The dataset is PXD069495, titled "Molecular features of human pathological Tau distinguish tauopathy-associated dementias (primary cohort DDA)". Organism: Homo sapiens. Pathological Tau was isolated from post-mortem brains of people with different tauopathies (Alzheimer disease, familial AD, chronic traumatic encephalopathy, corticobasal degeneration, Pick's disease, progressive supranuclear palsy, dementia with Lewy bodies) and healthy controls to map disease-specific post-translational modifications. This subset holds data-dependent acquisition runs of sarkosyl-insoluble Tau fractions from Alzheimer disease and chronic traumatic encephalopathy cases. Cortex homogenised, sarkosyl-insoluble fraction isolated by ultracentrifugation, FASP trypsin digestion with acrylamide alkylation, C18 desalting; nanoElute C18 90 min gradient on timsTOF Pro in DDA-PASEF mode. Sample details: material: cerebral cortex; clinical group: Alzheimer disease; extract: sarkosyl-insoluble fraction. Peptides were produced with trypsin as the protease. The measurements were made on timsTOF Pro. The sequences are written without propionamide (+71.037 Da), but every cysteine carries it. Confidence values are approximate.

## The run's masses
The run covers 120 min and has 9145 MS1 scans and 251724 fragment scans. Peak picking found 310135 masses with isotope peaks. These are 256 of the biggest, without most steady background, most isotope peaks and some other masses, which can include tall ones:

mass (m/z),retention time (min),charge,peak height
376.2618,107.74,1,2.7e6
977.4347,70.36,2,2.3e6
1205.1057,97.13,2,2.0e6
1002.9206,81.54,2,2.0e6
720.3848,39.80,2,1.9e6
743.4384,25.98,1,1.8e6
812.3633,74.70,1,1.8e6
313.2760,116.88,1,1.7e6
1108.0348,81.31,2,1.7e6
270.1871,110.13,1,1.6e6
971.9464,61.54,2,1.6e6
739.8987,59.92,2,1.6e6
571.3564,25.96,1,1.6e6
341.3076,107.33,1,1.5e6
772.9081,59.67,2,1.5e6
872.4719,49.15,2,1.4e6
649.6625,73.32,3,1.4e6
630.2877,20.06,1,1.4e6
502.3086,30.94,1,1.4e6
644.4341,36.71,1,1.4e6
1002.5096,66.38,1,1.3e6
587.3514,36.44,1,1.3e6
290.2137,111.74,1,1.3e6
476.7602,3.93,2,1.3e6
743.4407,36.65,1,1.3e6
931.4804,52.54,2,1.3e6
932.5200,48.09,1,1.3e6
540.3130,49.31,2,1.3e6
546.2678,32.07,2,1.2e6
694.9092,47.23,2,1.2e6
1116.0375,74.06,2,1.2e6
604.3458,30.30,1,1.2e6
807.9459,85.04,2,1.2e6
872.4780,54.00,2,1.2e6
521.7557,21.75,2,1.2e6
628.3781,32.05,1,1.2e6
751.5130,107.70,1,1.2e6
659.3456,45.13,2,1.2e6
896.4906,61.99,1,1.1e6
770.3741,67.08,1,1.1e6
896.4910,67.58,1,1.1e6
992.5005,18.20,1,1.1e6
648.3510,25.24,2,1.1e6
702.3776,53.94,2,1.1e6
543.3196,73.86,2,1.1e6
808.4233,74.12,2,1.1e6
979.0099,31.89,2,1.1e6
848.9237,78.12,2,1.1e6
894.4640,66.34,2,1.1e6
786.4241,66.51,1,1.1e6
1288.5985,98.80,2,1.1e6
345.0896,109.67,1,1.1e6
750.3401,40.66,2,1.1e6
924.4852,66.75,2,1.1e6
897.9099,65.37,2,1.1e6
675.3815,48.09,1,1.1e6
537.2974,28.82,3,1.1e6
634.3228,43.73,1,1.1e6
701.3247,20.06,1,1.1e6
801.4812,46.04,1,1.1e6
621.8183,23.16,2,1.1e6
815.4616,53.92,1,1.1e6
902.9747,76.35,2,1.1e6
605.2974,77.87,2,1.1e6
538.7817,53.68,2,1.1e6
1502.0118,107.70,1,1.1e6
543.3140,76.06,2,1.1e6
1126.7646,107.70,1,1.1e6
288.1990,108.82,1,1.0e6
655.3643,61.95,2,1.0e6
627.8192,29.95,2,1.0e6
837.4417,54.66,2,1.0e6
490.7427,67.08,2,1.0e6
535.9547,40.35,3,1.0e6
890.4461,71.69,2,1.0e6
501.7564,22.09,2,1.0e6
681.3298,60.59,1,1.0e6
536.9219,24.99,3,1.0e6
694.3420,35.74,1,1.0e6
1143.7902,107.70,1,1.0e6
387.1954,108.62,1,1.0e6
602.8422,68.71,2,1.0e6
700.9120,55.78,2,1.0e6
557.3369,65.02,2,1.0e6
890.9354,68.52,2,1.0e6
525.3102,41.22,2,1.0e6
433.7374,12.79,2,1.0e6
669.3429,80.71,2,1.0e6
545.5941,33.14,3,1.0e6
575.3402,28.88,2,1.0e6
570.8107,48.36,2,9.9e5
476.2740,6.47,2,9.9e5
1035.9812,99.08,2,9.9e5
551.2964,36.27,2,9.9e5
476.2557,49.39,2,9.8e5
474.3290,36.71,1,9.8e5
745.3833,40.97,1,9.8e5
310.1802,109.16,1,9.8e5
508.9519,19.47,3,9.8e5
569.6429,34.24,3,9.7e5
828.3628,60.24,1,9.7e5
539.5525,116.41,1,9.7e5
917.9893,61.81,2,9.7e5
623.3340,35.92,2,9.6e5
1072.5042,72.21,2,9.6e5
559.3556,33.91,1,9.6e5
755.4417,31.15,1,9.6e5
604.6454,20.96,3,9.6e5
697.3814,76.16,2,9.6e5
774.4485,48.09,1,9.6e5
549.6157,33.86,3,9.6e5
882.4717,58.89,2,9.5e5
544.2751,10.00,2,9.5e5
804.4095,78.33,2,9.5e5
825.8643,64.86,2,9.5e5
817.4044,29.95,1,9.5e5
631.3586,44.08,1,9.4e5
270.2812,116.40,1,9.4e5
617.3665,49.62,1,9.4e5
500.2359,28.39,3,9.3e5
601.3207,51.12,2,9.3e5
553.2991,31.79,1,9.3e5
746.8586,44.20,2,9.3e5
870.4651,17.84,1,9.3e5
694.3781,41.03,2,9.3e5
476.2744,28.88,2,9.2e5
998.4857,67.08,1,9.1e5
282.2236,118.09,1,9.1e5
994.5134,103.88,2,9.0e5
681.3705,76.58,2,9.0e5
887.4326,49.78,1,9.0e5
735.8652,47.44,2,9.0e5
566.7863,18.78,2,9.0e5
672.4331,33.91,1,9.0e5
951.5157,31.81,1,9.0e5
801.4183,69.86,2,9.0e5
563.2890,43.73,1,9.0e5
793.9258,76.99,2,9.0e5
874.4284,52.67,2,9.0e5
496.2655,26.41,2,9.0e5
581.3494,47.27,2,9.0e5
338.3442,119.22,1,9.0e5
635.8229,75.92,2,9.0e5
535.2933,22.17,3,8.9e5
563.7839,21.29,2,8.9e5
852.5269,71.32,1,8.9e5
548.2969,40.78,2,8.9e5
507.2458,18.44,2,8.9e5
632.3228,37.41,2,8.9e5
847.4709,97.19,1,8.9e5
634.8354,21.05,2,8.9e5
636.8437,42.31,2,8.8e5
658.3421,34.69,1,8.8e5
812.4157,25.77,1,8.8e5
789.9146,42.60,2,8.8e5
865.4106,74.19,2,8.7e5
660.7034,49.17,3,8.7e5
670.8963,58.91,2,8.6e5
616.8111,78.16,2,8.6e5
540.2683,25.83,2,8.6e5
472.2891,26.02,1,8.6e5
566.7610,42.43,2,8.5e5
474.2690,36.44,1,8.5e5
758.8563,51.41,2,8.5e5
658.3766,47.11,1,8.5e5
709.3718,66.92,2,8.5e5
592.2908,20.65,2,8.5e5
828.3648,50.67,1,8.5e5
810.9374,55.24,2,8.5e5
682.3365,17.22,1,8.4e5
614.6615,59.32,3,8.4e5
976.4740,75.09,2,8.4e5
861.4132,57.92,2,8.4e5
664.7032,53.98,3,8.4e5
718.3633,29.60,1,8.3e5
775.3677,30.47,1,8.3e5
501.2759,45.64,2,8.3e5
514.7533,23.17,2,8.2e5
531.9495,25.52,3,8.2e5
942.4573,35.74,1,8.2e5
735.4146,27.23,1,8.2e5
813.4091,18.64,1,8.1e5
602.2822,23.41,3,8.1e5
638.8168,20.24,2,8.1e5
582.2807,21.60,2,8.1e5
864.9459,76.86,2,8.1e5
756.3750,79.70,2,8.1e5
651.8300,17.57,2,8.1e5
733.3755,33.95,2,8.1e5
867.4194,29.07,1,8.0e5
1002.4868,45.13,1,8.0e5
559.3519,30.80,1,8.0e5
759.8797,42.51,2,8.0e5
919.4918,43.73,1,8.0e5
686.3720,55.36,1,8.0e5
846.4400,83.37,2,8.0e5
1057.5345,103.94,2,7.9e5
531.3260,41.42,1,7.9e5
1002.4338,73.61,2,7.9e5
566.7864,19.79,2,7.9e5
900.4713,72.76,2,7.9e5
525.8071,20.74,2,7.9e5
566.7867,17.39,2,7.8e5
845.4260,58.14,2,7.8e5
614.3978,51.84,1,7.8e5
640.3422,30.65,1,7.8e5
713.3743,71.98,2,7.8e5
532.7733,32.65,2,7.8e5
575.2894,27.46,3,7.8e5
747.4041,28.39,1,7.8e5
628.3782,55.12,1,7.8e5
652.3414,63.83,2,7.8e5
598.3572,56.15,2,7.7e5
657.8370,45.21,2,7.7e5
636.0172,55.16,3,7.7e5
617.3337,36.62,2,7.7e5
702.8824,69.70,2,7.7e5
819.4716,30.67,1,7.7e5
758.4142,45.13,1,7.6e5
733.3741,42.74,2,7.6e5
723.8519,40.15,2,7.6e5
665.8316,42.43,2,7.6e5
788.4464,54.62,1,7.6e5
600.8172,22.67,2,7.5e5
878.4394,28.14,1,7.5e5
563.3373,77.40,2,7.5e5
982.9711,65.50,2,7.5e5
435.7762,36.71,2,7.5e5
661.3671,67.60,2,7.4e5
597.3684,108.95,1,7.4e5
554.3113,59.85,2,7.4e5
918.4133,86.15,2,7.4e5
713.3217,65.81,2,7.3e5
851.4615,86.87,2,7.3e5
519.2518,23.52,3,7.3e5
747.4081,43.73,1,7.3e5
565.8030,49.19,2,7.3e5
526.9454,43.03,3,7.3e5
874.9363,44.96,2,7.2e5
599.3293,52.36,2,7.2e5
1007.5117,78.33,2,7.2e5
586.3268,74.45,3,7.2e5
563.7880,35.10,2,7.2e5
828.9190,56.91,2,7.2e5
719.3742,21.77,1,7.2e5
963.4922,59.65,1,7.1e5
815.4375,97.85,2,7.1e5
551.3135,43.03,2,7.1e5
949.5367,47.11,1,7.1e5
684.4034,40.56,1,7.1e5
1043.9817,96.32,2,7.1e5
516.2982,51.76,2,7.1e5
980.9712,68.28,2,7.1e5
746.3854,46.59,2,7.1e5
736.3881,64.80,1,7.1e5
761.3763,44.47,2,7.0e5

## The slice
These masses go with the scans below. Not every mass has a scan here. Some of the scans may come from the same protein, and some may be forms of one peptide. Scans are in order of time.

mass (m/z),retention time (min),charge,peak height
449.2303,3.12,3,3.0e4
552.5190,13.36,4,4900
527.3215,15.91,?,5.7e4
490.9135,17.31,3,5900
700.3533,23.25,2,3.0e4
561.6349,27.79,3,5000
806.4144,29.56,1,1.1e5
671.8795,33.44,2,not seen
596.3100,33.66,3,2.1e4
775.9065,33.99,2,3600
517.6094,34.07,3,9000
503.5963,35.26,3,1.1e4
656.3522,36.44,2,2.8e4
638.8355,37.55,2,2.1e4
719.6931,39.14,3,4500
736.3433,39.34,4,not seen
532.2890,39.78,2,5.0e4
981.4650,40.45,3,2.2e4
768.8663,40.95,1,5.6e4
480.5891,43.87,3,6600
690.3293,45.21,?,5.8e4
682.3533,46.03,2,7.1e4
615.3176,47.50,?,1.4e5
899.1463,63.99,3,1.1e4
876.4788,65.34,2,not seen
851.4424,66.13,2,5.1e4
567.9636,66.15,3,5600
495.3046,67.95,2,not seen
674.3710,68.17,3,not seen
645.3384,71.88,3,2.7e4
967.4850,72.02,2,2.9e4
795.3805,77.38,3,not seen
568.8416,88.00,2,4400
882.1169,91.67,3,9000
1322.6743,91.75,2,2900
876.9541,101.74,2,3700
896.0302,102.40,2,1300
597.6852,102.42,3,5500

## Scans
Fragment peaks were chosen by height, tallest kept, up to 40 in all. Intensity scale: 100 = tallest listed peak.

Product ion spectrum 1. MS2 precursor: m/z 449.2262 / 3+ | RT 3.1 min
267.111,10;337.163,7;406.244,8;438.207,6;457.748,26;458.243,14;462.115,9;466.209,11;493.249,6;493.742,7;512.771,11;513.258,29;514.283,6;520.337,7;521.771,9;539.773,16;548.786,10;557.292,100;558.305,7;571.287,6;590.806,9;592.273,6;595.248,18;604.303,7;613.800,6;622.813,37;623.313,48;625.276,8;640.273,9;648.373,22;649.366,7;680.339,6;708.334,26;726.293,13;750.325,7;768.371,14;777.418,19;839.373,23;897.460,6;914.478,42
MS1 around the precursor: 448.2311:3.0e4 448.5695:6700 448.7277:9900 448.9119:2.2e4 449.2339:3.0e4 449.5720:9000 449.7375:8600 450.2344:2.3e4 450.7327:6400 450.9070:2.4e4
Identified fragments: 406.244 = y3, 648.373 = y5, 777.418 = y6, 914.478 = y7, 457.748 = y7^2, 521.771 = y8^2, 557.292 = y9^2, 622.813 = y10^2, 897.460 = y7-17, 512.771 = y8-18^2, 513.258 = y8-17^2, 548.786 = y9-17^2, 613.800 = y10-18^2, 267.111 = HE internal, 337.163 = AQH internal, 623.313 = y10^2 13C
Possible sequences:
1) TMAQHEELMKK: high, 99%

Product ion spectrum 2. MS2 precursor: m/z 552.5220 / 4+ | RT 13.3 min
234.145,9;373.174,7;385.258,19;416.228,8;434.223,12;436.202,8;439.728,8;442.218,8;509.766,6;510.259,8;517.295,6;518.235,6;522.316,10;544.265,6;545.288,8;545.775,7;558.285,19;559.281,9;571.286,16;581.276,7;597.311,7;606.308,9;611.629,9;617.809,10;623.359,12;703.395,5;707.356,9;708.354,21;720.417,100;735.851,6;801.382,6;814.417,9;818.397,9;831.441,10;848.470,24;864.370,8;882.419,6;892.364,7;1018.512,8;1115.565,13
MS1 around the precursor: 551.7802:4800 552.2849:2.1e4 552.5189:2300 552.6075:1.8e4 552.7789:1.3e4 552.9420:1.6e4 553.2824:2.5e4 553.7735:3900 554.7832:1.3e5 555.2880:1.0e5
Identified fragments: 234.145 = y2, 434.223 = y4, 571.286 = y5, 708.354 = y6, 1018.512 = y10, 509.766 = y10^2, 1115.565 = y11, 558.285 = y11^2, 611.629 = y17^3, 707.356 = y19^3, 617.809 = y12-18^2, 545.288 = PPAAAH internal
Possible sequences:
1) SLCEQVSHHPPAAAHHAESK: fairly high, 90%

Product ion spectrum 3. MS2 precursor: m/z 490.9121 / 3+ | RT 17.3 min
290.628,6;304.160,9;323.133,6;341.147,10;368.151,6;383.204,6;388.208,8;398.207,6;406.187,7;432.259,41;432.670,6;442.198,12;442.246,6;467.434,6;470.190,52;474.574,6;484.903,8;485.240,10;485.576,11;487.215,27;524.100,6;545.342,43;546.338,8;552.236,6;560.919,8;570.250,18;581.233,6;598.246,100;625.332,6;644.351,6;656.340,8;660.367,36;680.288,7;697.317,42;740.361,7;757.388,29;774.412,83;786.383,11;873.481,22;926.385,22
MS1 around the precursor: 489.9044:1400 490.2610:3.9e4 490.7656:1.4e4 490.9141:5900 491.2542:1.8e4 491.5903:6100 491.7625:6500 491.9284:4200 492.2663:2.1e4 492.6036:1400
Identified fragments: 304.160 = y2, 432.259 = y3, 545.342 = y4, 660.367 = y5, 774.412 = y6, 873.481 = y7, 341.147 = b3, 470.190 = b4, 598.246 = b5, 697.317 = b6, 926.385 = b8, 757.388 = y6-17, 323.133 = b3-18, 680.288 = b6-17, 442.198 = a4, 570.250 = a5, 484.903 = p-18^3, 485.240 = p-17^3, 485.576 = p-17^3 13C
Possible sequences:
1) QT[-18.0106]EEQVNDLKER: low, 50%
2) QTE[-18.0106]EQVNDLKER: very low, 25%
3) QTEE[-18.0106]QVNDLKER: very low, 15%

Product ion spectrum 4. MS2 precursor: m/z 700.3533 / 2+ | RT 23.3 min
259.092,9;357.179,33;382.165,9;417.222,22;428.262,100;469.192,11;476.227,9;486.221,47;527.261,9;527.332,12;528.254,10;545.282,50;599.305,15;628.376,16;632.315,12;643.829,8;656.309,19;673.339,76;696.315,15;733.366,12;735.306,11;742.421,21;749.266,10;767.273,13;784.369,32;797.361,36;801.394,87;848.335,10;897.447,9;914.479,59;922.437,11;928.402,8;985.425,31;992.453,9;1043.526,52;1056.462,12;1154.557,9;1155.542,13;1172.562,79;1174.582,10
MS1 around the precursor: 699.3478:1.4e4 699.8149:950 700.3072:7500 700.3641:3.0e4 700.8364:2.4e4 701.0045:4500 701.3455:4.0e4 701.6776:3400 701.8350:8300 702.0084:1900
Identified fragments: 417.222 = y3, 545.282 = y4, 673.339 = y5, 801.394 = y6, 914.479 = y7, 1043.526 = y8, 1172.562 = y9, 357.179 = b3, 486.221 = b4, 599.305 = b5, 528.254 = y4-17, 656.309 = y5-17, 784.369 = y6-17, 897.447 = y7-17, 1154.557 = y9-18, 1155.542 = y9-17, 469.192 = b4-17, 259.092 = EE internal
Possible sequences:
1) NIEELQQQNQR: high, 99%
Probably mixed in: GASQAGMTGYGM[+15.9949]PR (2+), giving 476.227 = y4, 696.315 = y6, 797.361 = y7, 928.402 = y8, 985.425 = y9, 1056.462 = y10

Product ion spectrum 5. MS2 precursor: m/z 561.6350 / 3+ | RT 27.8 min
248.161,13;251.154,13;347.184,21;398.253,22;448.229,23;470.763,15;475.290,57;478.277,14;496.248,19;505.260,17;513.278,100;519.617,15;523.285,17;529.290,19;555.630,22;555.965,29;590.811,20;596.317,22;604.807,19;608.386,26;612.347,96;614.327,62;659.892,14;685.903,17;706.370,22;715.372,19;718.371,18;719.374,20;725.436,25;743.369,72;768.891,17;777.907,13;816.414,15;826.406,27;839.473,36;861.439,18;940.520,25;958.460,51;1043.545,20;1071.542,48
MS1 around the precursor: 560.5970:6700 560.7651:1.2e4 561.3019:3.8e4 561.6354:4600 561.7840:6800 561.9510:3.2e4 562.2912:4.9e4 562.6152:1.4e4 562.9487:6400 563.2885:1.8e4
Identified fragments: 248.161 = y2, 475.290 = y4, 612.347 = y5, 725.436 = y6, 839.473 = y7, 940.520 = y8, 470.763 = y8^2, 398.253 = b3, 513.278 = b4, 614.327 = b5, 743.369 = b6, 958.460 = b8, 1071.542 = b9, 604.807 = b10^2, 718.371 = b12^2, 768.891 = b13^2, 496.248 = b4-17, 596.317 = b5-18, 826.406 = b7-18, 715.372 = a6, 1043.545 = a9, 555.630 = p-18^3, 555.965 = p-17^3, 478.277 = NLHL internal
Possible sequences:
1) RQLDTETNLHLNTK: high, 99%

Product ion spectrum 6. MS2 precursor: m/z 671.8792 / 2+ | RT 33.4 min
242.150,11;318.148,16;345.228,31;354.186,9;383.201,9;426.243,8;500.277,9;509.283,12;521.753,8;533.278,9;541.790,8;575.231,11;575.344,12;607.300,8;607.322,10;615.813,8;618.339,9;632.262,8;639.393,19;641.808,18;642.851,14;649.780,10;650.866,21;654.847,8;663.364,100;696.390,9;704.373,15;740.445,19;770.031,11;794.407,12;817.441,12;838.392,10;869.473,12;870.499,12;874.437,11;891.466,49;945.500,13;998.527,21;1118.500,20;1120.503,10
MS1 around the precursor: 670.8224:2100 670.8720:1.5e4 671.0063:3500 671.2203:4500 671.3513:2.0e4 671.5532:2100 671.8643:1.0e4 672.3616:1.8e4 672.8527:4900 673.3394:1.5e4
Identified fragments: 345.228 = y3, 817.441 = y7, 945.500 = y8, 639.393 = b5, 740.445 = b6, 998.527 = b8, 509.283 = b4-17, 426.243 = b7-18^2, 663.364 = p-17^2
Possible sequences:
1) RIQQLTEEIGR: high, 99%

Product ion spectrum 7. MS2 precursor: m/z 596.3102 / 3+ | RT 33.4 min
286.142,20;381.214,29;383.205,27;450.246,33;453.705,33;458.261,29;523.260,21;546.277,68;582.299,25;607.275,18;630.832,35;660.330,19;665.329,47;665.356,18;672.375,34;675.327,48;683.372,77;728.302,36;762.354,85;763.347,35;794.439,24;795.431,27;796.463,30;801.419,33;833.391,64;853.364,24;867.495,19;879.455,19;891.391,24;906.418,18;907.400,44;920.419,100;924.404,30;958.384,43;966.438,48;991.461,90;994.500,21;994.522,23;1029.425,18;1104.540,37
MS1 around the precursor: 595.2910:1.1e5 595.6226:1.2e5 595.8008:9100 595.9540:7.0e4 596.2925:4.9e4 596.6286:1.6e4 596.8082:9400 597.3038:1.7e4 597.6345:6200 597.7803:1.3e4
Identified fragments: 546.277 = y4, 675.327 = y5, 762.354 = y6, 833.391 = y7, 920.419 = y8, 991.461 = y9, 1104.540 = y10, 665.329 = y12^2, 458.261 = b4, 683.372 = b6, 796.463 = b7, 867.495 = b8, 665.356 = b6-18
Possible sequences:
1) SKLEPQIASASEYAHR: high, 99%

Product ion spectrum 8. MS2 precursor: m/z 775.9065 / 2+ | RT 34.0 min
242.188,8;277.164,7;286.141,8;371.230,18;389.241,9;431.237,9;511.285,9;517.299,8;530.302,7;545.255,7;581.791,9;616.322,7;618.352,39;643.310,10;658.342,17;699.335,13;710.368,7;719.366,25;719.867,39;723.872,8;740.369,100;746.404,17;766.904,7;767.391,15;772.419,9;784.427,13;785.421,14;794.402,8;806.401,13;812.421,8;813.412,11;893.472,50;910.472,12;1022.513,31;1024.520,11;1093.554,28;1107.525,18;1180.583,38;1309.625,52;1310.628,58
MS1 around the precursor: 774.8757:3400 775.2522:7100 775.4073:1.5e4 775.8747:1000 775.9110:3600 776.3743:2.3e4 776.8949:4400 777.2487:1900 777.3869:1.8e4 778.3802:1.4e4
Identified fragments: 389.241 = y3, 517.299 = y4, 618.352 = y5, 746.404 = y6, 893.472 = y7, 1022.513 = y8, 1093.554 = y9, 1180.583 = y10, 1309.625 = y11, 719.366 = y12^2, 242.188 = b2, 371.230 = b3, 658.342 = b6, 581.791 = b10^2, 710.368 = y12-18^2, 511.285 = b5-18, 766.904 = p-18^2, 767.391 = p-17^2, 719.867 = y12^2 13C, 1310.628 = y11 13C
Possible sequences:
1) LKESAEFQTQLEK: high, 99%

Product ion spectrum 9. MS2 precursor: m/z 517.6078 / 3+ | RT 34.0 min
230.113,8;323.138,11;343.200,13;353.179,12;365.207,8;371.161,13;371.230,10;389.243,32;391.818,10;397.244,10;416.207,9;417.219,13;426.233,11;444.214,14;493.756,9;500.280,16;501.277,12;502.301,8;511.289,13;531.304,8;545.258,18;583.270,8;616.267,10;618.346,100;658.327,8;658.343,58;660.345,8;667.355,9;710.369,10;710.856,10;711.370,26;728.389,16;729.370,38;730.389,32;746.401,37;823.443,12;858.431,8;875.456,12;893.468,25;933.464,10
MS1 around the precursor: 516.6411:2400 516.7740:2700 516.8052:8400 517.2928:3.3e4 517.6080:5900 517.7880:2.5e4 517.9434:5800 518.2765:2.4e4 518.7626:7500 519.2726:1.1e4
The same neutral mass as scan 8, in a different charge state and at about the same time. Recurring here: scan 8's b3, b6, y3, y5, y6 and y7.
Identified fragments: 389.243 = y3, 618.346 = y5, 746.401 = y6, 893.468 = y7, 371.230 = b3, 658.343 = b6, 933.464 = b8, 500.280 = y4-17, 728.389 = y6-18, 729.370 = y6-17, 875.456 = y7-18, 710.369 = y12-18^2, 710.856 = y12-17^2, 511.289 = b5-18, 230.113 = QT internal, 343.200 = TQL internal
Possible sequences:
1) LKESAEFQTQLEK: fairly high, 90%

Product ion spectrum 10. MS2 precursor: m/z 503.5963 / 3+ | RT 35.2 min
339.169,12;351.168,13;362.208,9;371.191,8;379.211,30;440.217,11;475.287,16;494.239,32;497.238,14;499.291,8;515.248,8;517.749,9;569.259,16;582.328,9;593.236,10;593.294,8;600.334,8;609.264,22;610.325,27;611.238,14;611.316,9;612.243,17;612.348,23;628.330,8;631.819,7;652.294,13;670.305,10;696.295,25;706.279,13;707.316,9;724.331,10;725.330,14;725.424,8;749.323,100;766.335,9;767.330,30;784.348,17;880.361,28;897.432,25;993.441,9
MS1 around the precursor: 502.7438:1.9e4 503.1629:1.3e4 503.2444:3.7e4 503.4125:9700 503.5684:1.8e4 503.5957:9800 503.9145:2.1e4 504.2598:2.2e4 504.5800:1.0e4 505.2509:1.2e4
Identified fragments: 475.287 = y4, 612.348 = y5, 725.424 = y6, 670.305 = b6, 784.348 = b7, 897.432 = b8, 517.749 = b9^2, 339.169 = b3-18, 440.217 = b4-18, 569.259 = b5-18, 652.294 = b6-18, 766.335 = b7-18
Possible sequences:
1) QLDTET[-18.0106]NLHLNTK: very low, 35%
2) QLDT[-18.0106]ETNLHLNTK: very low, 20%
3) QLD[-18.0106]TETNLHLNTK: very low, 20%
4) QLDTE[-18.0106]TNLHLNTK: very low, 10%

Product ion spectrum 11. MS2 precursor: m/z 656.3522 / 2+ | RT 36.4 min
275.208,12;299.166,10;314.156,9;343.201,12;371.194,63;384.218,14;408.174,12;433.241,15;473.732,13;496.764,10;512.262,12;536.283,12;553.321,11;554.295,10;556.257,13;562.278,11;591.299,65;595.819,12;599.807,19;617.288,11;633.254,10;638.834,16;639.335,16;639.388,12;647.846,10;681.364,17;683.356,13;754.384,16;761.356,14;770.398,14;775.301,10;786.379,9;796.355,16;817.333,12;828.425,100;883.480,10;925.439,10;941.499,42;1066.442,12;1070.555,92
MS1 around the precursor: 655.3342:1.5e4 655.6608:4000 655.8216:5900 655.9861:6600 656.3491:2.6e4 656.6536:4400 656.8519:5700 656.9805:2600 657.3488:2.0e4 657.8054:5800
Identified fragments: 275.208 = y2, 681.364 = y5, 828.425 = y6, 941.499 = y7, 1070.555 = y8, 599.807 = y9^2, 371.194 = b3, 591.299 = y9-17^2, 343.201 = a3, 647.846 = p-17^2
Possible sequences:
1) LQEIFENYKK: high, 98%

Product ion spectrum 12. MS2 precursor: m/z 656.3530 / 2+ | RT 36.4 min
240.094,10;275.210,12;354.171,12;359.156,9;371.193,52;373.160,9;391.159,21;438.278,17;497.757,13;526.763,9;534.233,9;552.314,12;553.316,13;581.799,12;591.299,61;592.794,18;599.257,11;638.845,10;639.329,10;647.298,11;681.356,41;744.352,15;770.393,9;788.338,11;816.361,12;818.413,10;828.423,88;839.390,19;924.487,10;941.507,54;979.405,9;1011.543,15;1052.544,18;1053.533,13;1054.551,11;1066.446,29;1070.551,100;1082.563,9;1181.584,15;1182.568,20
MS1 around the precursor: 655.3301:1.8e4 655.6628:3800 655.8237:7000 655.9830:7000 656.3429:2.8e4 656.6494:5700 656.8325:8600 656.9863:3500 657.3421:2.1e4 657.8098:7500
The same precursor as scan 11 and at about the same time. Shared peaks include that scan's b3, y2, y5, y6, y7 and y8.
Identified fragments: 275.210 = y2, 552.314 = y4, 681.356 = y5, 828.423 = y6, 941.507 = y7, 1070.551 = y8, 371.193 = b3, 924.487 = y7-17, 1052.544 = y8-18, 1053.533 = y8-17, 1181.584 = y9-17, 591.299 = y9-17^2, 391.159 = FEN internal
Possible sequences:
1) LQEIFENYKK: high, 99%

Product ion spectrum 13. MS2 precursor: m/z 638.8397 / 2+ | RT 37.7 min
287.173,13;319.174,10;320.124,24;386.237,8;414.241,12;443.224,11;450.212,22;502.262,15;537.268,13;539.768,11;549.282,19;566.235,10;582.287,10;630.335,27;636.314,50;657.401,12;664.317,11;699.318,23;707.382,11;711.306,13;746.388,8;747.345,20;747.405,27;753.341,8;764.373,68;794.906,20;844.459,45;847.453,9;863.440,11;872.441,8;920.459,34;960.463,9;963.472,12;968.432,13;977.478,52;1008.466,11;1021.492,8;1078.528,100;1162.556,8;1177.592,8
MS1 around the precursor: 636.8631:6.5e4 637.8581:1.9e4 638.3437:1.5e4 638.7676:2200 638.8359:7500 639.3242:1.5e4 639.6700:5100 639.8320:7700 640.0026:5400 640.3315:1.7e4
Identified fragments: 319.174 = y3, 450.212 = y4, 549.282 = y5, 636.314 = y6, 764.373 = y7, 863.440 = y8, 920.459 = y9, 977.478 = y10, 1078.528 = y11, 539.768 = y11^2, 1177.592 = y12, 414.241 = b5, 747.345 = y7-17, 960.463 = y10-17, 386.237 = a5, 630.335 = p-17^2
Possible sequences:
1) VVTGGVQSVMGSR: high, 99%

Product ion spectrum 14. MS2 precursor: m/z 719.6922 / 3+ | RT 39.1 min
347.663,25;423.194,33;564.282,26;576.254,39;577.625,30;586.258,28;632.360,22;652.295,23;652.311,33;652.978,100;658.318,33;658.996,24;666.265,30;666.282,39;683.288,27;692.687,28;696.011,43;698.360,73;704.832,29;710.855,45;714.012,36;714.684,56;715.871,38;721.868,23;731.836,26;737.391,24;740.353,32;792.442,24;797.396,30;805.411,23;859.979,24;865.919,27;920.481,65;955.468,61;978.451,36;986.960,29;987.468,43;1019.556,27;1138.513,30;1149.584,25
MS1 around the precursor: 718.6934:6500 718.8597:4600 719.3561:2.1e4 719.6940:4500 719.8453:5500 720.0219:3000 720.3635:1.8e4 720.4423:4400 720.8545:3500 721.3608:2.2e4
Identified fragments: 423.194 = y3, 666.282 = y5, 1138.513 = y9, 740.353 = y12^2, 986.960 = y16^2, 658.318 = y16^3, 696.011 = y17^3, 920.481 = b8, 1019.556 = b9, 731.836 = y12-17^2, 978.451 = y16-17^2, 737.391 = b13-18^2, 698.360 = p-64^3, 714.012 = p-17^3, 987.468 = y16^2 13C
Possible sequences:
1) AIQDHLLEVEQSKDQM[+15.9949]EK: fairly high, 90%

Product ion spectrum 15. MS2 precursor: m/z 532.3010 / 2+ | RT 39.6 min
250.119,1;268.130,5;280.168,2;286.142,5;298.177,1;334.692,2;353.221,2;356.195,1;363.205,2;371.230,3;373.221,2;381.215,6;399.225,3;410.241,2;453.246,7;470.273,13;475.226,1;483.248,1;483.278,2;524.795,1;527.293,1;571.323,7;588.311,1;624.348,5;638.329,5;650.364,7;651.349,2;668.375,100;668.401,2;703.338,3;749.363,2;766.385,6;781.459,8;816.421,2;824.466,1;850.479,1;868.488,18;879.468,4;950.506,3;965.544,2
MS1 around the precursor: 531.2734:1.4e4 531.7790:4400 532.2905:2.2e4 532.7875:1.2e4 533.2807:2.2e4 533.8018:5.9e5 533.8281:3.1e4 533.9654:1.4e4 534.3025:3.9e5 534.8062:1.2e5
Identified fragments: 638.329 = y5, 766.385 = y6, 879.468 = y7, 950.506 = y8, 749.363 = y6-17, 624.348 = b6-17
Possible sequences:
1) IAIQSQFTR: fairly high, 85%
2) LAIQSFASAR: very low, 5%

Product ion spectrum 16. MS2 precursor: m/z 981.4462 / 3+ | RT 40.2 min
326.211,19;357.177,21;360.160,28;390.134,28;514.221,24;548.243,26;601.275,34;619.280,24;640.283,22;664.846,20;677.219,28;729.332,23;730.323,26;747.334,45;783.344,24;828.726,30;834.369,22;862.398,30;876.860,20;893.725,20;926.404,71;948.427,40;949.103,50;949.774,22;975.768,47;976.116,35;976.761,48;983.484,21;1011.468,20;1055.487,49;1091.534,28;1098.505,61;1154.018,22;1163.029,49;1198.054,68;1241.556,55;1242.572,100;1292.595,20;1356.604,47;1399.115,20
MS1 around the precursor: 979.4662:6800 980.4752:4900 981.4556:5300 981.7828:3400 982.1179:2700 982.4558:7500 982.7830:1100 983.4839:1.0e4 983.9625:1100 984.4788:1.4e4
Identified fragments: 1091.534 = y9, 1011.468 = y17^2, 1098.505 = y19^2, 1198.054 = y21^2, 1241.556 = y22^2, 1356.604 = y24^2, 948.427 = y25^3, 360.160 = b3, 548.243 = b5, 619.280 = b6, 747.334 = b7, 834.369 = b8, 876.860 = b16^2, 926.404 = b17^2, 1154.018 = y20-17^2, 601.275 = b6-18, 729.332 = b7-18, 975.768 = p-17^3, 357.177 = VQE internal
Possible sequences:
1) VMETSAQSSGDHQEQHVSVQEMQELK: fairly high, 90%

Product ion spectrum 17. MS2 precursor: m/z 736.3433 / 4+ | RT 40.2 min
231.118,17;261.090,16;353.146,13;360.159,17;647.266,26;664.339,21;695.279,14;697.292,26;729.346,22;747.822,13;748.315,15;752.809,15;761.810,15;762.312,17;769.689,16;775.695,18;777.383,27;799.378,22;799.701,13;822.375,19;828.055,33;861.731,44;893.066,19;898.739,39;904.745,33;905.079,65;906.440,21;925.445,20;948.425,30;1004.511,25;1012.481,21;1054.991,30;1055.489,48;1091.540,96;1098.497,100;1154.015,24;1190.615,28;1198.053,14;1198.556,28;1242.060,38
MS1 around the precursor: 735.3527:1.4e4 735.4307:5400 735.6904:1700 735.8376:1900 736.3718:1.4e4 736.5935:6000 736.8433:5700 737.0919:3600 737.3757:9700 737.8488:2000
Same neutral mass as scan 16, in a different charge state and at about the same time. Shared peaks include scan 16's b3, y9, y19^2, y21^2 and y25^3.
Identified fragments: 777.383 = y6, 1004.511 = y8, 1091.540 = y9, 1190.615 = y10, 664.339 = y11^2, 925.445 = y15^2, 1054.991 = y18^2, 1098.497 = y19^2, 1198.053 = y21^2, 828.055 = y22^3, 861.731 = y23^3, 904.745 = y24^3, 948.425 = y25^3, 231.118 = b2, 360.159 = b3, 1154.015 = y20-17^2, 261.090 = ME internal, 905.079 = y24^3 13C, 1055.489 = y18^2 13C, 1198.556 = y21^2 13C
Possible sequences:
1) VMETSAQSSGDHQEQHVSVQEMQELK: high, 99%

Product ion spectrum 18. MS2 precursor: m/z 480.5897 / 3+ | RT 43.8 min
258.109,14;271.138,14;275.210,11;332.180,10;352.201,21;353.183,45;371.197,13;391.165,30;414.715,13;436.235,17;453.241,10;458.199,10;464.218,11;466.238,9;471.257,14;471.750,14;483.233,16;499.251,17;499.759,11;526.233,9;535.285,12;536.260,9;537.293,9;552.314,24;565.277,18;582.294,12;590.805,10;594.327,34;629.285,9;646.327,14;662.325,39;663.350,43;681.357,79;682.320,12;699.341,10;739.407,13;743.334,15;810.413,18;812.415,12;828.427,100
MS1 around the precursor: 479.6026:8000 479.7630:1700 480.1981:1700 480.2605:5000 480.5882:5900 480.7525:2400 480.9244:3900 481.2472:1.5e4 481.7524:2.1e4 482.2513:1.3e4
Relative to scan 12, this peptide measures about 128.06 Da heavier. Shared peaks include scan 12's y2, y4, y5 and y6. Shifted by that mass: scan 12's b3 to 499.251 (b4 here).
Identified fragments: 275.210 = y2, 552.314 = y4, 681.357 = y5, 828.427 = y6, 414.715 = y6^2, 471.257 = y7^2, 499.251 = b4, 535.285 = y4-17, 663.350 = y5-18, 332.180 = y5-18^2, 810.413 = y6-18, 590.805 = y9-18^2, 352.201 = b3-18, 353.183 = b3-17, 594.327 = b5-18, 258.109 = QE internal
Possible sequences:
1) QLQEIFENYKK: high, 99%

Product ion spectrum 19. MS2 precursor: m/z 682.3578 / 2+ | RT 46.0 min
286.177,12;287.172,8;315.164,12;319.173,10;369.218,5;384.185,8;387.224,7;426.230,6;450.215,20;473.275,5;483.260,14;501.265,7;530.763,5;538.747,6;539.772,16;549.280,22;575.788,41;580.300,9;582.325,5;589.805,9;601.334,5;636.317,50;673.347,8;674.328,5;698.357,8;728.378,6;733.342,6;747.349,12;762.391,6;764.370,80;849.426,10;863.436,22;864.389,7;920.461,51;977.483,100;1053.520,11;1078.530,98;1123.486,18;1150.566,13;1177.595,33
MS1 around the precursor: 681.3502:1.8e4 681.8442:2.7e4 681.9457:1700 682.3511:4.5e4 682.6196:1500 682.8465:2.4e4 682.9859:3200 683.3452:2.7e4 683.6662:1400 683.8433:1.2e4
Against scan 13, the neutral mass is about 87.04 Da heavier. Shared peaks include that scan's y6, y7, y8, y9, y10, y11, y11^2 and y12. Moved by the same mass: scan 13's b5 to 501.265 (b6 here).
Identified fragments: 319.173 = y3, 450.215 = y4, 549.280 = y5, 636.317 = y6, 764.370 = y7, 863.436 = y8, 920.461 = y9, 977.483 = y10, 1078.530 = y11, 539.772 = y11^2, 1177.595 = y12, 286.177 = b3, 387.224 = b4, 501.265 = b6, 747.349 = y7-17, 530.763 = y11-18^2, 580.300 = y12-18^2, 369.218 = b4-18, 426.230 = b5-18, 483.260 = b6-18, 582.325 = b7-18, 473.275 = a6, 673.347 = p-18^2, 315.164 = VQS internal
Possible sequences:
1) SVVTGGVQSVMGSR: high, 99%

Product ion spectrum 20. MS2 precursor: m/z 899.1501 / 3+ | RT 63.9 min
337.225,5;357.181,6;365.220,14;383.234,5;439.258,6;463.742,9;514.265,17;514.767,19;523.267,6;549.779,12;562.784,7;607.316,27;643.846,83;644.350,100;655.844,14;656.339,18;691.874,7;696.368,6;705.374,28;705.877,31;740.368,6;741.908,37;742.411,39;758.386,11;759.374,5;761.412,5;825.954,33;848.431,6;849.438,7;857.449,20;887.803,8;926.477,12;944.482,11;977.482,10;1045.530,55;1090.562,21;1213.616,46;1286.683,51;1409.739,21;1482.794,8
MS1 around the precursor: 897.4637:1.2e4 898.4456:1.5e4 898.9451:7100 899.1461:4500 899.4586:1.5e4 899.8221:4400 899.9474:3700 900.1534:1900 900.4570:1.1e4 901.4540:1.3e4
Identified fragments: 761.412 = y7, 848.431 = y8, 977.482 = y9, 1090.562 = y10, 1286.683 = y12, 643.846 = y12^2, 1482.794 = y14, 741.908 = y14^2, 825.954 = y16^2, 758.386 = b7, 857.449 = b8, 944.482 = b9, 1045.530 = b10, 523.267 = b10^2, 1213.616 = b12, 607.316 = b12^2, 655.844 = b13^2, 1409.739 = b14, 705.374 = b14^2, 740.368 = b7-18, 926.477 = b9-18, 463.742 = b9-18^2, 514.265 = b10-18^2, 562.784 = b11-18^2, 696.368 = b14-18^2, 365.220 = PAPV internal, 439.258 = PVIE internal, 514.767 = b10-18^2 13C, 644.350 = y12^2 13C, 705.877 = b14^2 13C, 742.411 = y14^2 13C
Possible sequences:
1) RPSTSQTVSTPAPVPVIESTEAIEAK: fairly high, 90%

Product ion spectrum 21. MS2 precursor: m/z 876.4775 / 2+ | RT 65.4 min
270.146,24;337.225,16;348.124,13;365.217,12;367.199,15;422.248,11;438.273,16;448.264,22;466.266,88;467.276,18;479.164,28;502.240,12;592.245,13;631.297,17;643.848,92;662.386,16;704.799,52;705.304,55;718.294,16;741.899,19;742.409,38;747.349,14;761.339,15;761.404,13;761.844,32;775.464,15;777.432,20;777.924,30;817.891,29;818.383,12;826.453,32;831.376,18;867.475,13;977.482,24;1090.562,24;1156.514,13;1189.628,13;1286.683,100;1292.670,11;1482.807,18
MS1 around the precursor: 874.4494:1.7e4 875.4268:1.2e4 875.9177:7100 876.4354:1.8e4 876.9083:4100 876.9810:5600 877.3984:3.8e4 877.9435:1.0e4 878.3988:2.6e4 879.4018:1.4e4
Relative to scan 20, the neutral mass is about 943.49 Da lighter. Shared peaks include scan 20's y7, y9, y10, y12, y12^2, y14 and y14^2.
Identified fragments: 761.404 = y7, 977.482 = y9, 1090.562 = y10, 1189.628 = y11, 1286.683 = y12, 643.848 = y12^2, 1482.807 = y14, 741.899 = y14^2, 777.432 = y15^2, 270.146 = b3, 367.199 = b4, 466.266 = b5, 662.386 = b7, 775.464 = b8, 1292.670 = b13, 438.273 = a5, 867.475 = p-18^2, 365.217 = PAPV internal
Possible sequences:
1) TPAPVPVIESTEAIEAK: high, 99%

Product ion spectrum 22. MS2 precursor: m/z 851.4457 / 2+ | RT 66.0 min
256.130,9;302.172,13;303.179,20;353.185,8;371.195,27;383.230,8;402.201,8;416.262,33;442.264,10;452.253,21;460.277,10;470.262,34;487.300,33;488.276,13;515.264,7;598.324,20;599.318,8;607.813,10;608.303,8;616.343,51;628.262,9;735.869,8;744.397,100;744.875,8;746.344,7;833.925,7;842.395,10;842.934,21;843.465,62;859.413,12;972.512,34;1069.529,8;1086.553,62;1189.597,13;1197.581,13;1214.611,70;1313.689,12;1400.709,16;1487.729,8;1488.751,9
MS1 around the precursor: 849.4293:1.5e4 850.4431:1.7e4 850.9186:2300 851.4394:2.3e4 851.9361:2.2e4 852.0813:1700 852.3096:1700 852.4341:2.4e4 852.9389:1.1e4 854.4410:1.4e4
Identified fragments: 303.179 = y2, 416.262 = y3, 487.300 = y4, 616.343 = y5, 744.397 = y6, 843.465 = y7, 972.512 = y8, 1214.611 = y10, 607.813 = y10^2, 1313.689 = y11, 1400.709 = y12, 1487.729 = y13, 302.172 = b3, 488.276 = b5, 859.413 = b8, 1086.553 = b10, 599.318 = y5-17, 735.869 = y13-17^2, 371.195 = b4-18, 470.262 = b5-18, 598.324 = b6-18, 842.395 = b8-17, 1069.529 = b10-17, 1197.581 = b11-18, 460.277 = a5, 842.934 = p-17^2, 402.201 = SSVQ internal
Possible sequences:
1) TLSSVQNEVQEALQR: high, 99%

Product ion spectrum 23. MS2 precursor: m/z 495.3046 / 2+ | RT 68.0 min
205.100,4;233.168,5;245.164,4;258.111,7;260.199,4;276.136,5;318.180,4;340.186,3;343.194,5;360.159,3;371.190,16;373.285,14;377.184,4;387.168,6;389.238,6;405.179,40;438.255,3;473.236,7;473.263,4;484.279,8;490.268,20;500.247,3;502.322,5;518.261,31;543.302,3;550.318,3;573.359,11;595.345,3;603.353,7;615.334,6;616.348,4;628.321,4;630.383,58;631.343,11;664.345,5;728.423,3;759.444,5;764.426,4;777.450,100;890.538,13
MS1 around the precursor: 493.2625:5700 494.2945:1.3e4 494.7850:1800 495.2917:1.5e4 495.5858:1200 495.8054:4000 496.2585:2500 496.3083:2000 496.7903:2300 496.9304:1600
Identified fragments: 260.199 = y2, 373.285 = y3, 502.322 = y4, 573.359 = y5, 630.383 = y6, 777.450 = y7, 890.538 = y8, 759.444 = y7-18, 258.111 = GAE internal, 276.136 = FGA internal, 318.180 = LFG internal, 371.190 = GAEI internal, 405.179 = FGAE internal
Possible sequences:
1) VLFGAEILK: high, 99%

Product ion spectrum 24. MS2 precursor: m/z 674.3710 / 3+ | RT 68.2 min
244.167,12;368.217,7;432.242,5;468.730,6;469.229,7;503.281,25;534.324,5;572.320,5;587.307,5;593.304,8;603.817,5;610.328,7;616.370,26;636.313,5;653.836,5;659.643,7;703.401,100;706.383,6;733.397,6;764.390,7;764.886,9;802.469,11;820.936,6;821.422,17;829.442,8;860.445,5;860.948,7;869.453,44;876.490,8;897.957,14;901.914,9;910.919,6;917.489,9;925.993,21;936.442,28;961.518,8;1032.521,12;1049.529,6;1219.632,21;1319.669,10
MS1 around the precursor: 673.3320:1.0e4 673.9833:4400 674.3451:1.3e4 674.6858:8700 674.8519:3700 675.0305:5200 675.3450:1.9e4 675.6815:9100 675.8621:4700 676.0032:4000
Identified fragments: 244.167 = y2, 432.242 = y4, 503.281 = y5, 616.370 = y6, 703.401 = y7, 802.469 = y8, 917.489 = y9, 1032.521 = y10, 1319.669 = y13, 764.390 = y15^2, 820.936 = y16^2, 869.453 = y17^2, 925.993 = y18^2, 961.518 = y19^2, 876.490 = b9, 1219.632 = b12, 610.328 = b12^2, 860.445 = y17-18^2, 860.948 = y17-17^2, 593.304 = PLHASS internal, 764.886 = y15^2 13C
Possible sequences:
1) VAIPLHASSLDDVSLASTPK: high, 99%

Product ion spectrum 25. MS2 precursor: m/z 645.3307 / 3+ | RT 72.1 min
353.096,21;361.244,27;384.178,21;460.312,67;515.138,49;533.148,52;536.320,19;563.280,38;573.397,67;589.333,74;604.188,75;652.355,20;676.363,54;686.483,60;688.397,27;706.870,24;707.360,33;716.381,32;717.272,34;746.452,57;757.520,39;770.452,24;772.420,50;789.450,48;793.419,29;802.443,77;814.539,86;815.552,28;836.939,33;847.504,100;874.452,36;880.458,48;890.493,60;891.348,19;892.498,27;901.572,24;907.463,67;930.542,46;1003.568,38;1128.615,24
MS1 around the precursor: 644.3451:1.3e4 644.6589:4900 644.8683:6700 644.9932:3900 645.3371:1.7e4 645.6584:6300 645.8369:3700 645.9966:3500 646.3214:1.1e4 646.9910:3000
Identified fragments: 589.333 = y5, 688.397 = y6, 802.443 = y7, 930.542 = y8, 772.420 = y13^2, 836.939 = y14^2, 880.458 = y15^2, 891.348 = b7, 706.870 = y12-18^2, 707.360 = y12-17^2
Possible sequences:
1) CSELEEELKNVTNNLK: high, 99%

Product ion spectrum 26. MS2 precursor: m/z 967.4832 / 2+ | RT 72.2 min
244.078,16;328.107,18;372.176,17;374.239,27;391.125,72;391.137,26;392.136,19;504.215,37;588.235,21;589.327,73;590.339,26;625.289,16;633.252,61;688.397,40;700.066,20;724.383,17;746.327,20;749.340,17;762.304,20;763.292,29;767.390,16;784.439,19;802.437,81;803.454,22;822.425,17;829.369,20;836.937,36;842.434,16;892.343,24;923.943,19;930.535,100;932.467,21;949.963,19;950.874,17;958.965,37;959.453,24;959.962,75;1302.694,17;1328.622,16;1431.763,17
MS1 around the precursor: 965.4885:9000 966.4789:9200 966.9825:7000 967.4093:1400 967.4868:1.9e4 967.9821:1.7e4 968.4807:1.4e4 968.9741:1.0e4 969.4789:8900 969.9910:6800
Same neutral mass as scan 25, in a different charge state and at about the same time. Recurring here: that scan's y5, y6, y7, y8 and y14^2.
Identified fragments: 374.239 = y3, 589.327 = y5, 688.397 = y6, 802.437 = y7, 930.535 = y8, 836.937 = y14^2, 391.125 = b3, 504.215 = b4, 633.252 = b5, 762.304 = b6, 784.439 = y7-18, 244.078 = b2-18, 829.369 = b14-17^2, 958.965 = p-17^2, 372.176 = ELE internal
Possible sequences:
1) CSELEEELKNVTNNLK: high, 99%

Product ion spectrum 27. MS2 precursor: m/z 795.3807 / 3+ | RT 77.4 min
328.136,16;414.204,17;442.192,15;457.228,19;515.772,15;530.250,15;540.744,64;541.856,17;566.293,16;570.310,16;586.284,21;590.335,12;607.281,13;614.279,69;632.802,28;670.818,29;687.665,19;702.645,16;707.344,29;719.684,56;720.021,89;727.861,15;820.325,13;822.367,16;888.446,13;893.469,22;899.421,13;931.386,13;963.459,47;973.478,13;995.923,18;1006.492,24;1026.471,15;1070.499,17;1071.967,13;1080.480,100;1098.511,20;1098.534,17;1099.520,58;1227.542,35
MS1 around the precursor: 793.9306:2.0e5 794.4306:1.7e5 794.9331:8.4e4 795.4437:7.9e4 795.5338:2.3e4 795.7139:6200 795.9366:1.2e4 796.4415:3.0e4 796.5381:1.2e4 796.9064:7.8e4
Identified fragments: 1080.480 = y8, 540.744 = y8^2, 1227.542 = y9, 614.279 = y9^2, 670.818 = y10^2, 963.459 = y15^2, 1098.511 = y18^2, 931.386 = b9, 442.192 = b5-17, 1026.471 = b10-18, 457.228 = DDLI internal
Possible sequences:
1) TSGNVEDDLIIFPDDCEFKR: fairly high, 90%

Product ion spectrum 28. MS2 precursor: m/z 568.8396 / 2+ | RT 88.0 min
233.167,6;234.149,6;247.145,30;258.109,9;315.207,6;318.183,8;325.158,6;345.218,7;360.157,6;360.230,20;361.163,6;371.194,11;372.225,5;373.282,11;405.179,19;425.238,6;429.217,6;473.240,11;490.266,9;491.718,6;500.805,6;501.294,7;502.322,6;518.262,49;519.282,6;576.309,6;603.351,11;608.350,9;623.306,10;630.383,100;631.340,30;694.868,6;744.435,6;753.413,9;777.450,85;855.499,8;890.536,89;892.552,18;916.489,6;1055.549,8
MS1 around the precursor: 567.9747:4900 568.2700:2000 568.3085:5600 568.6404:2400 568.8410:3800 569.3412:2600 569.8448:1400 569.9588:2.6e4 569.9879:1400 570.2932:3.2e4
Compared with scan 23, the neutral mass is about 147.07 Da heavier. Recurring here: scan 23's y3, y4, y6, y7 and y8.
Identified fragments: 373.282 = y3, 502.322 = y4, 630.383 = y6, 777.450 = y7, 890.536 = y8, 247.145 = b2, 360.230 = b3, 258.109 = GAE internal, 318.183 = LFG internal, 371.194 = GAEI internal, 405.179 = FGAE internal
Possible sequences:
1) FVLFGAEILK: high, 99%

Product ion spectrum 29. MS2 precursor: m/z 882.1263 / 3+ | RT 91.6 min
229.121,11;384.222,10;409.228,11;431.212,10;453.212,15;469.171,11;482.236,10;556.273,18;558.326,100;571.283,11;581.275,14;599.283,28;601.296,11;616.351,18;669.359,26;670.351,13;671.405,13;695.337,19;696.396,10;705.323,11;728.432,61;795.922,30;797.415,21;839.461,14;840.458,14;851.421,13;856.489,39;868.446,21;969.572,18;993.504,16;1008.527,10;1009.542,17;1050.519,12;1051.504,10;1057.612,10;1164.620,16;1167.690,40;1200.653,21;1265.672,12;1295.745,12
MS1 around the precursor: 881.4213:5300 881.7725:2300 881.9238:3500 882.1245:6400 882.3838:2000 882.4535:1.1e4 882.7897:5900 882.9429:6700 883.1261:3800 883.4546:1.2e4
Identified fragments: 558.326 = y5, 671.405 = y6, 728.432 = y7, 856.489 = y8, 969.572 = y9, 1200.653 = y12, 229.121 = b2, 556.273 = b5, 669.359 = b6, 797.415 = b7, 868.446 = b8, 839.461 = y8-17, 1295.745 = y13-18, 851.421 = b8-17, 840.458 = a8
Possible sequences:
1) DIAQQLQATCTSLGSSIQGLPTNVK: fairly high, 90%

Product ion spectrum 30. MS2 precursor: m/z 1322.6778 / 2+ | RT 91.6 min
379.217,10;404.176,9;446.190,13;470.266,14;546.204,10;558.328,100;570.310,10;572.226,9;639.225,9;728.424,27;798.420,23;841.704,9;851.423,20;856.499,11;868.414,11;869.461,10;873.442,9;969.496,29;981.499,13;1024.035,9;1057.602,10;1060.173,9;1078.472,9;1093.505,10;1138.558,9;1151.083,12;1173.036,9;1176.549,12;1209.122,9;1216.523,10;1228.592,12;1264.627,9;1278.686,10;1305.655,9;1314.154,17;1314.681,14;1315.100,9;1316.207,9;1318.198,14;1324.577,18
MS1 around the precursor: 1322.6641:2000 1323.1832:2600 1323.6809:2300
The same neutral mass as scan 29, at another charge and at about the same time. The peaks in common include that scan's y5, y7 and y8.
Identified fragments: 558.328 = y5, 728.424 = y7, 856.499 = y8, 969.496 = b9, 851.423 = b8-17, 1314.154 = p-17^2
Possible sequences:
1) DIAQQLQATCTSLGSSIQGLPTNVK: low, 60%

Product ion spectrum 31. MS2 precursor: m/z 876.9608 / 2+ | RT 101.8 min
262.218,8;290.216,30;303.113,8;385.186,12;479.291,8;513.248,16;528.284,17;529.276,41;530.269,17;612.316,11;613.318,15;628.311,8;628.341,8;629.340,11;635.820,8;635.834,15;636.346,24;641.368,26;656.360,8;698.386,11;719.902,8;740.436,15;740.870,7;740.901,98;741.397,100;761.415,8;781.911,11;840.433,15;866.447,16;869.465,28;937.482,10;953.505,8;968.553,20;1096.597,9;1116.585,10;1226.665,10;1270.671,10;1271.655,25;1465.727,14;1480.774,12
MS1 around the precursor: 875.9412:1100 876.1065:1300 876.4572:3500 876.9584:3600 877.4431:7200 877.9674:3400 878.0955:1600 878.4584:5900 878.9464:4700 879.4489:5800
Identified fragments: 528.284 = y4, 641.368 = y5, 740.436 = y6, 869.465 = y7, 968.553 = y8, 1096.597 = y9, 1270.671 = y10, 635.834 = y10^2, 1480.774 = y12, 740.901 = y12^2, 781.911 = y13-17^2, 513.248 = PLCQ internal, 612.316 = PLCQV internal, 741.397 = y12^2 13C
Possible sequences:
1) [+42.0106]-MVPLCQVEVLYFAK: high, 99%

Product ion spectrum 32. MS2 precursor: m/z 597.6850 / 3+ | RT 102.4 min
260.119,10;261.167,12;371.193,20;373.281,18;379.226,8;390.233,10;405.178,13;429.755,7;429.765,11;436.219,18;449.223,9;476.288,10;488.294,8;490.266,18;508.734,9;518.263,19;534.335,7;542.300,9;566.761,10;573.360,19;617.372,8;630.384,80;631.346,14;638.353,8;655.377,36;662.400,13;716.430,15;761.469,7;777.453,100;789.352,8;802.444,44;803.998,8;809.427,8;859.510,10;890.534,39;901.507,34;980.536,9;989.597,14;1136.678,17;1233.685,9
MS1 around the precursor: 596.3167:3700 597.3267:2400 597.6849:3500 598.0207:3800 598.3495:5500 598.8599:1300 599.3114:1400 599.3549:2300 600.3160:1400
Compared with scan 28, the neutral mass is about 654.37 Da heavier. The peaks in common include that scan's y3, y6, y7 and y8. Moved by the same mass: scan 28's b2 to 901.507 (b8 here).
Identified fragments: 373.281 = y3, 573.360 = y5, 630.384 = y6, 777.453 = y7, 890.534 = y8, 989.597 = y9, 1136.678 = y10, 542.300 = b5, 655.377 = b6, 802.444 = b7, 901.507 = b8, 638.353 = b6-17, 371.193 = GAEI internal, 405.178 = FGAE internal
Possible sequences:
1) NAIDKLFVLFGAEILK: high, 99%

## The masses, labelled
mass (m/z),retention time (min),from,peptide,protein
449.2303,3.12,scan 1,TMAQHEELMKK,TPR
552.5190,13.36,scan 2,SLCEQVSHHPPAAAHHAESK,OSBP
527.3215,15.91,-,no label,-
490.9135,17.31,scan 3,QT[-18.0106]EEQVNDLKER (site uncertain),TPR
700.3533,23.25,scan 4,NIEELQQQNQR,TPR
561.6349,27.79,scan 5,RQLDTETNLHLNTK,TPR
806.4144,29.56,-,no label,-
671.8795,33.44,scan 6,RIQQLTEEIGR,TPR
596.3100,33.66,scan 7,SKLEPQIASASEYAHR,PLIN3
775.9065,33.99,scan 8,LKESAEFQTQLEK,TPR
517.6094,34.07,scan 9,LKESAEFQTQLEK,TPR
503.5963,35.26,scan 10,QLDTET[-18.0106]NLHLNTK (site uncertain),TPR
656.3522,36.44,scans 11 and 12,LQEIFENYKK,TPR
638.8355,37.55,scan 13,VVTGGVQSVMGSR,PLIN3
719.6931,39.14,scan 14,AIQDHLLEVEQSKDQM[+15.9949]EK,TPR
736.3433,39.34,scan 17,VMETSAQSSGDHQEQHVSVQEMQELK,TPR
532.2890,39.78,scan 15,IAIQSQFTR,TPR
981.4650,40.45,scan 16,VMETSAQSSGDHQEQHVSVQEMQELK,TPR
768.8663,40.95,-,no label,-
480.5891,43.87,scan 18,QLQEIFENYKK,TPR
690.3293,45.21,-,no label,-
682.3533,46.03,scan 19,SVVTGGVQSVMGSR,PLIN3
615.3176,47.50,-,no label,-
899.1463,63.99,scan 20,RPSTSQTVSTPAPVPVIESTEAIEAK,TPR
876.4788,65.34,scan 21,TPAPVPVIESTEAIEAK,TPR
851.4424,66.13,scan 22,TLSSVQNEVQEALQR,TPR
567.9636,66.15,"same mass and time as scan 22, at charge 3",TLSSVQNEVQEALQR,TPR
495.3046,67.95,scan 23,VLFGAEILK,TALDO1
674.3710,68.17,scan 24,VAIPLHASSLDDVSLASTPK,TPR
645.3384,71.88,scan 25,CSELEEELKNVTNNLK,TPM3
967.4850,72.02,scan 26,CSELEEELKNVTNNLK,TPM3
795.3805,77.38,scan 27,TSGNVEDDLIIFPDDCEFKR,ADRM1
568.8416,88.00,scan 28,FVLFGAEILK,TALDO1
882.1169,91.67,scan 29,DIAQQLQATCTSLGSSIQGLPTNVK,PLIN3
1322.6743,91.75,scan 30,DIAQQLQATCTSLGSSIQGLPTNVK (uncertain),"PLIN3, if the peptide is right"
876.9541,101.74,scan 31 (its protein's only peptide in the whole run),[+42.0106]-MVPLCQVEVLYFAK,MOCS2 (rests on one peptide)
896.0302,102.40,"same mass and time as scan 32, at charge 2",NAIDKLFVLFGAEILK,TALDO1
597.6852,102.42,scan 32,NAIDKLFVLFGAEILK,TALDO1

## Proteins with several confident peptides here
- Scans 1, 3, 4, 5, 6, 8, 9, 10, 11, 12, 14, 15, 16, 17, 18, 20, 21, 22 and 24: 16 peptides of Nucleoprotein TPR (TPR, P12270). These scans cover residues 107-115, 323-340, 542-552, 624-669, 674-684, 878-891, 943-954, 994-1006, 1039-1053, 1255-1265, 1367-1377 and 1455-1480 of its 2363 residues.
- Scans 7, 13, 19 and 29: 4 peptides of Perilipin-3 (PLIN3, O60664). These scans cover residues 83-98, 167-180 and 332-356 of its 434 residues. Scan 30 may belong here too.
- Scans 23, 28 and 32: 3 peptides of Transaldolase (TALDO1, P37837). These scans cover residues 82-97 of its 337 residues.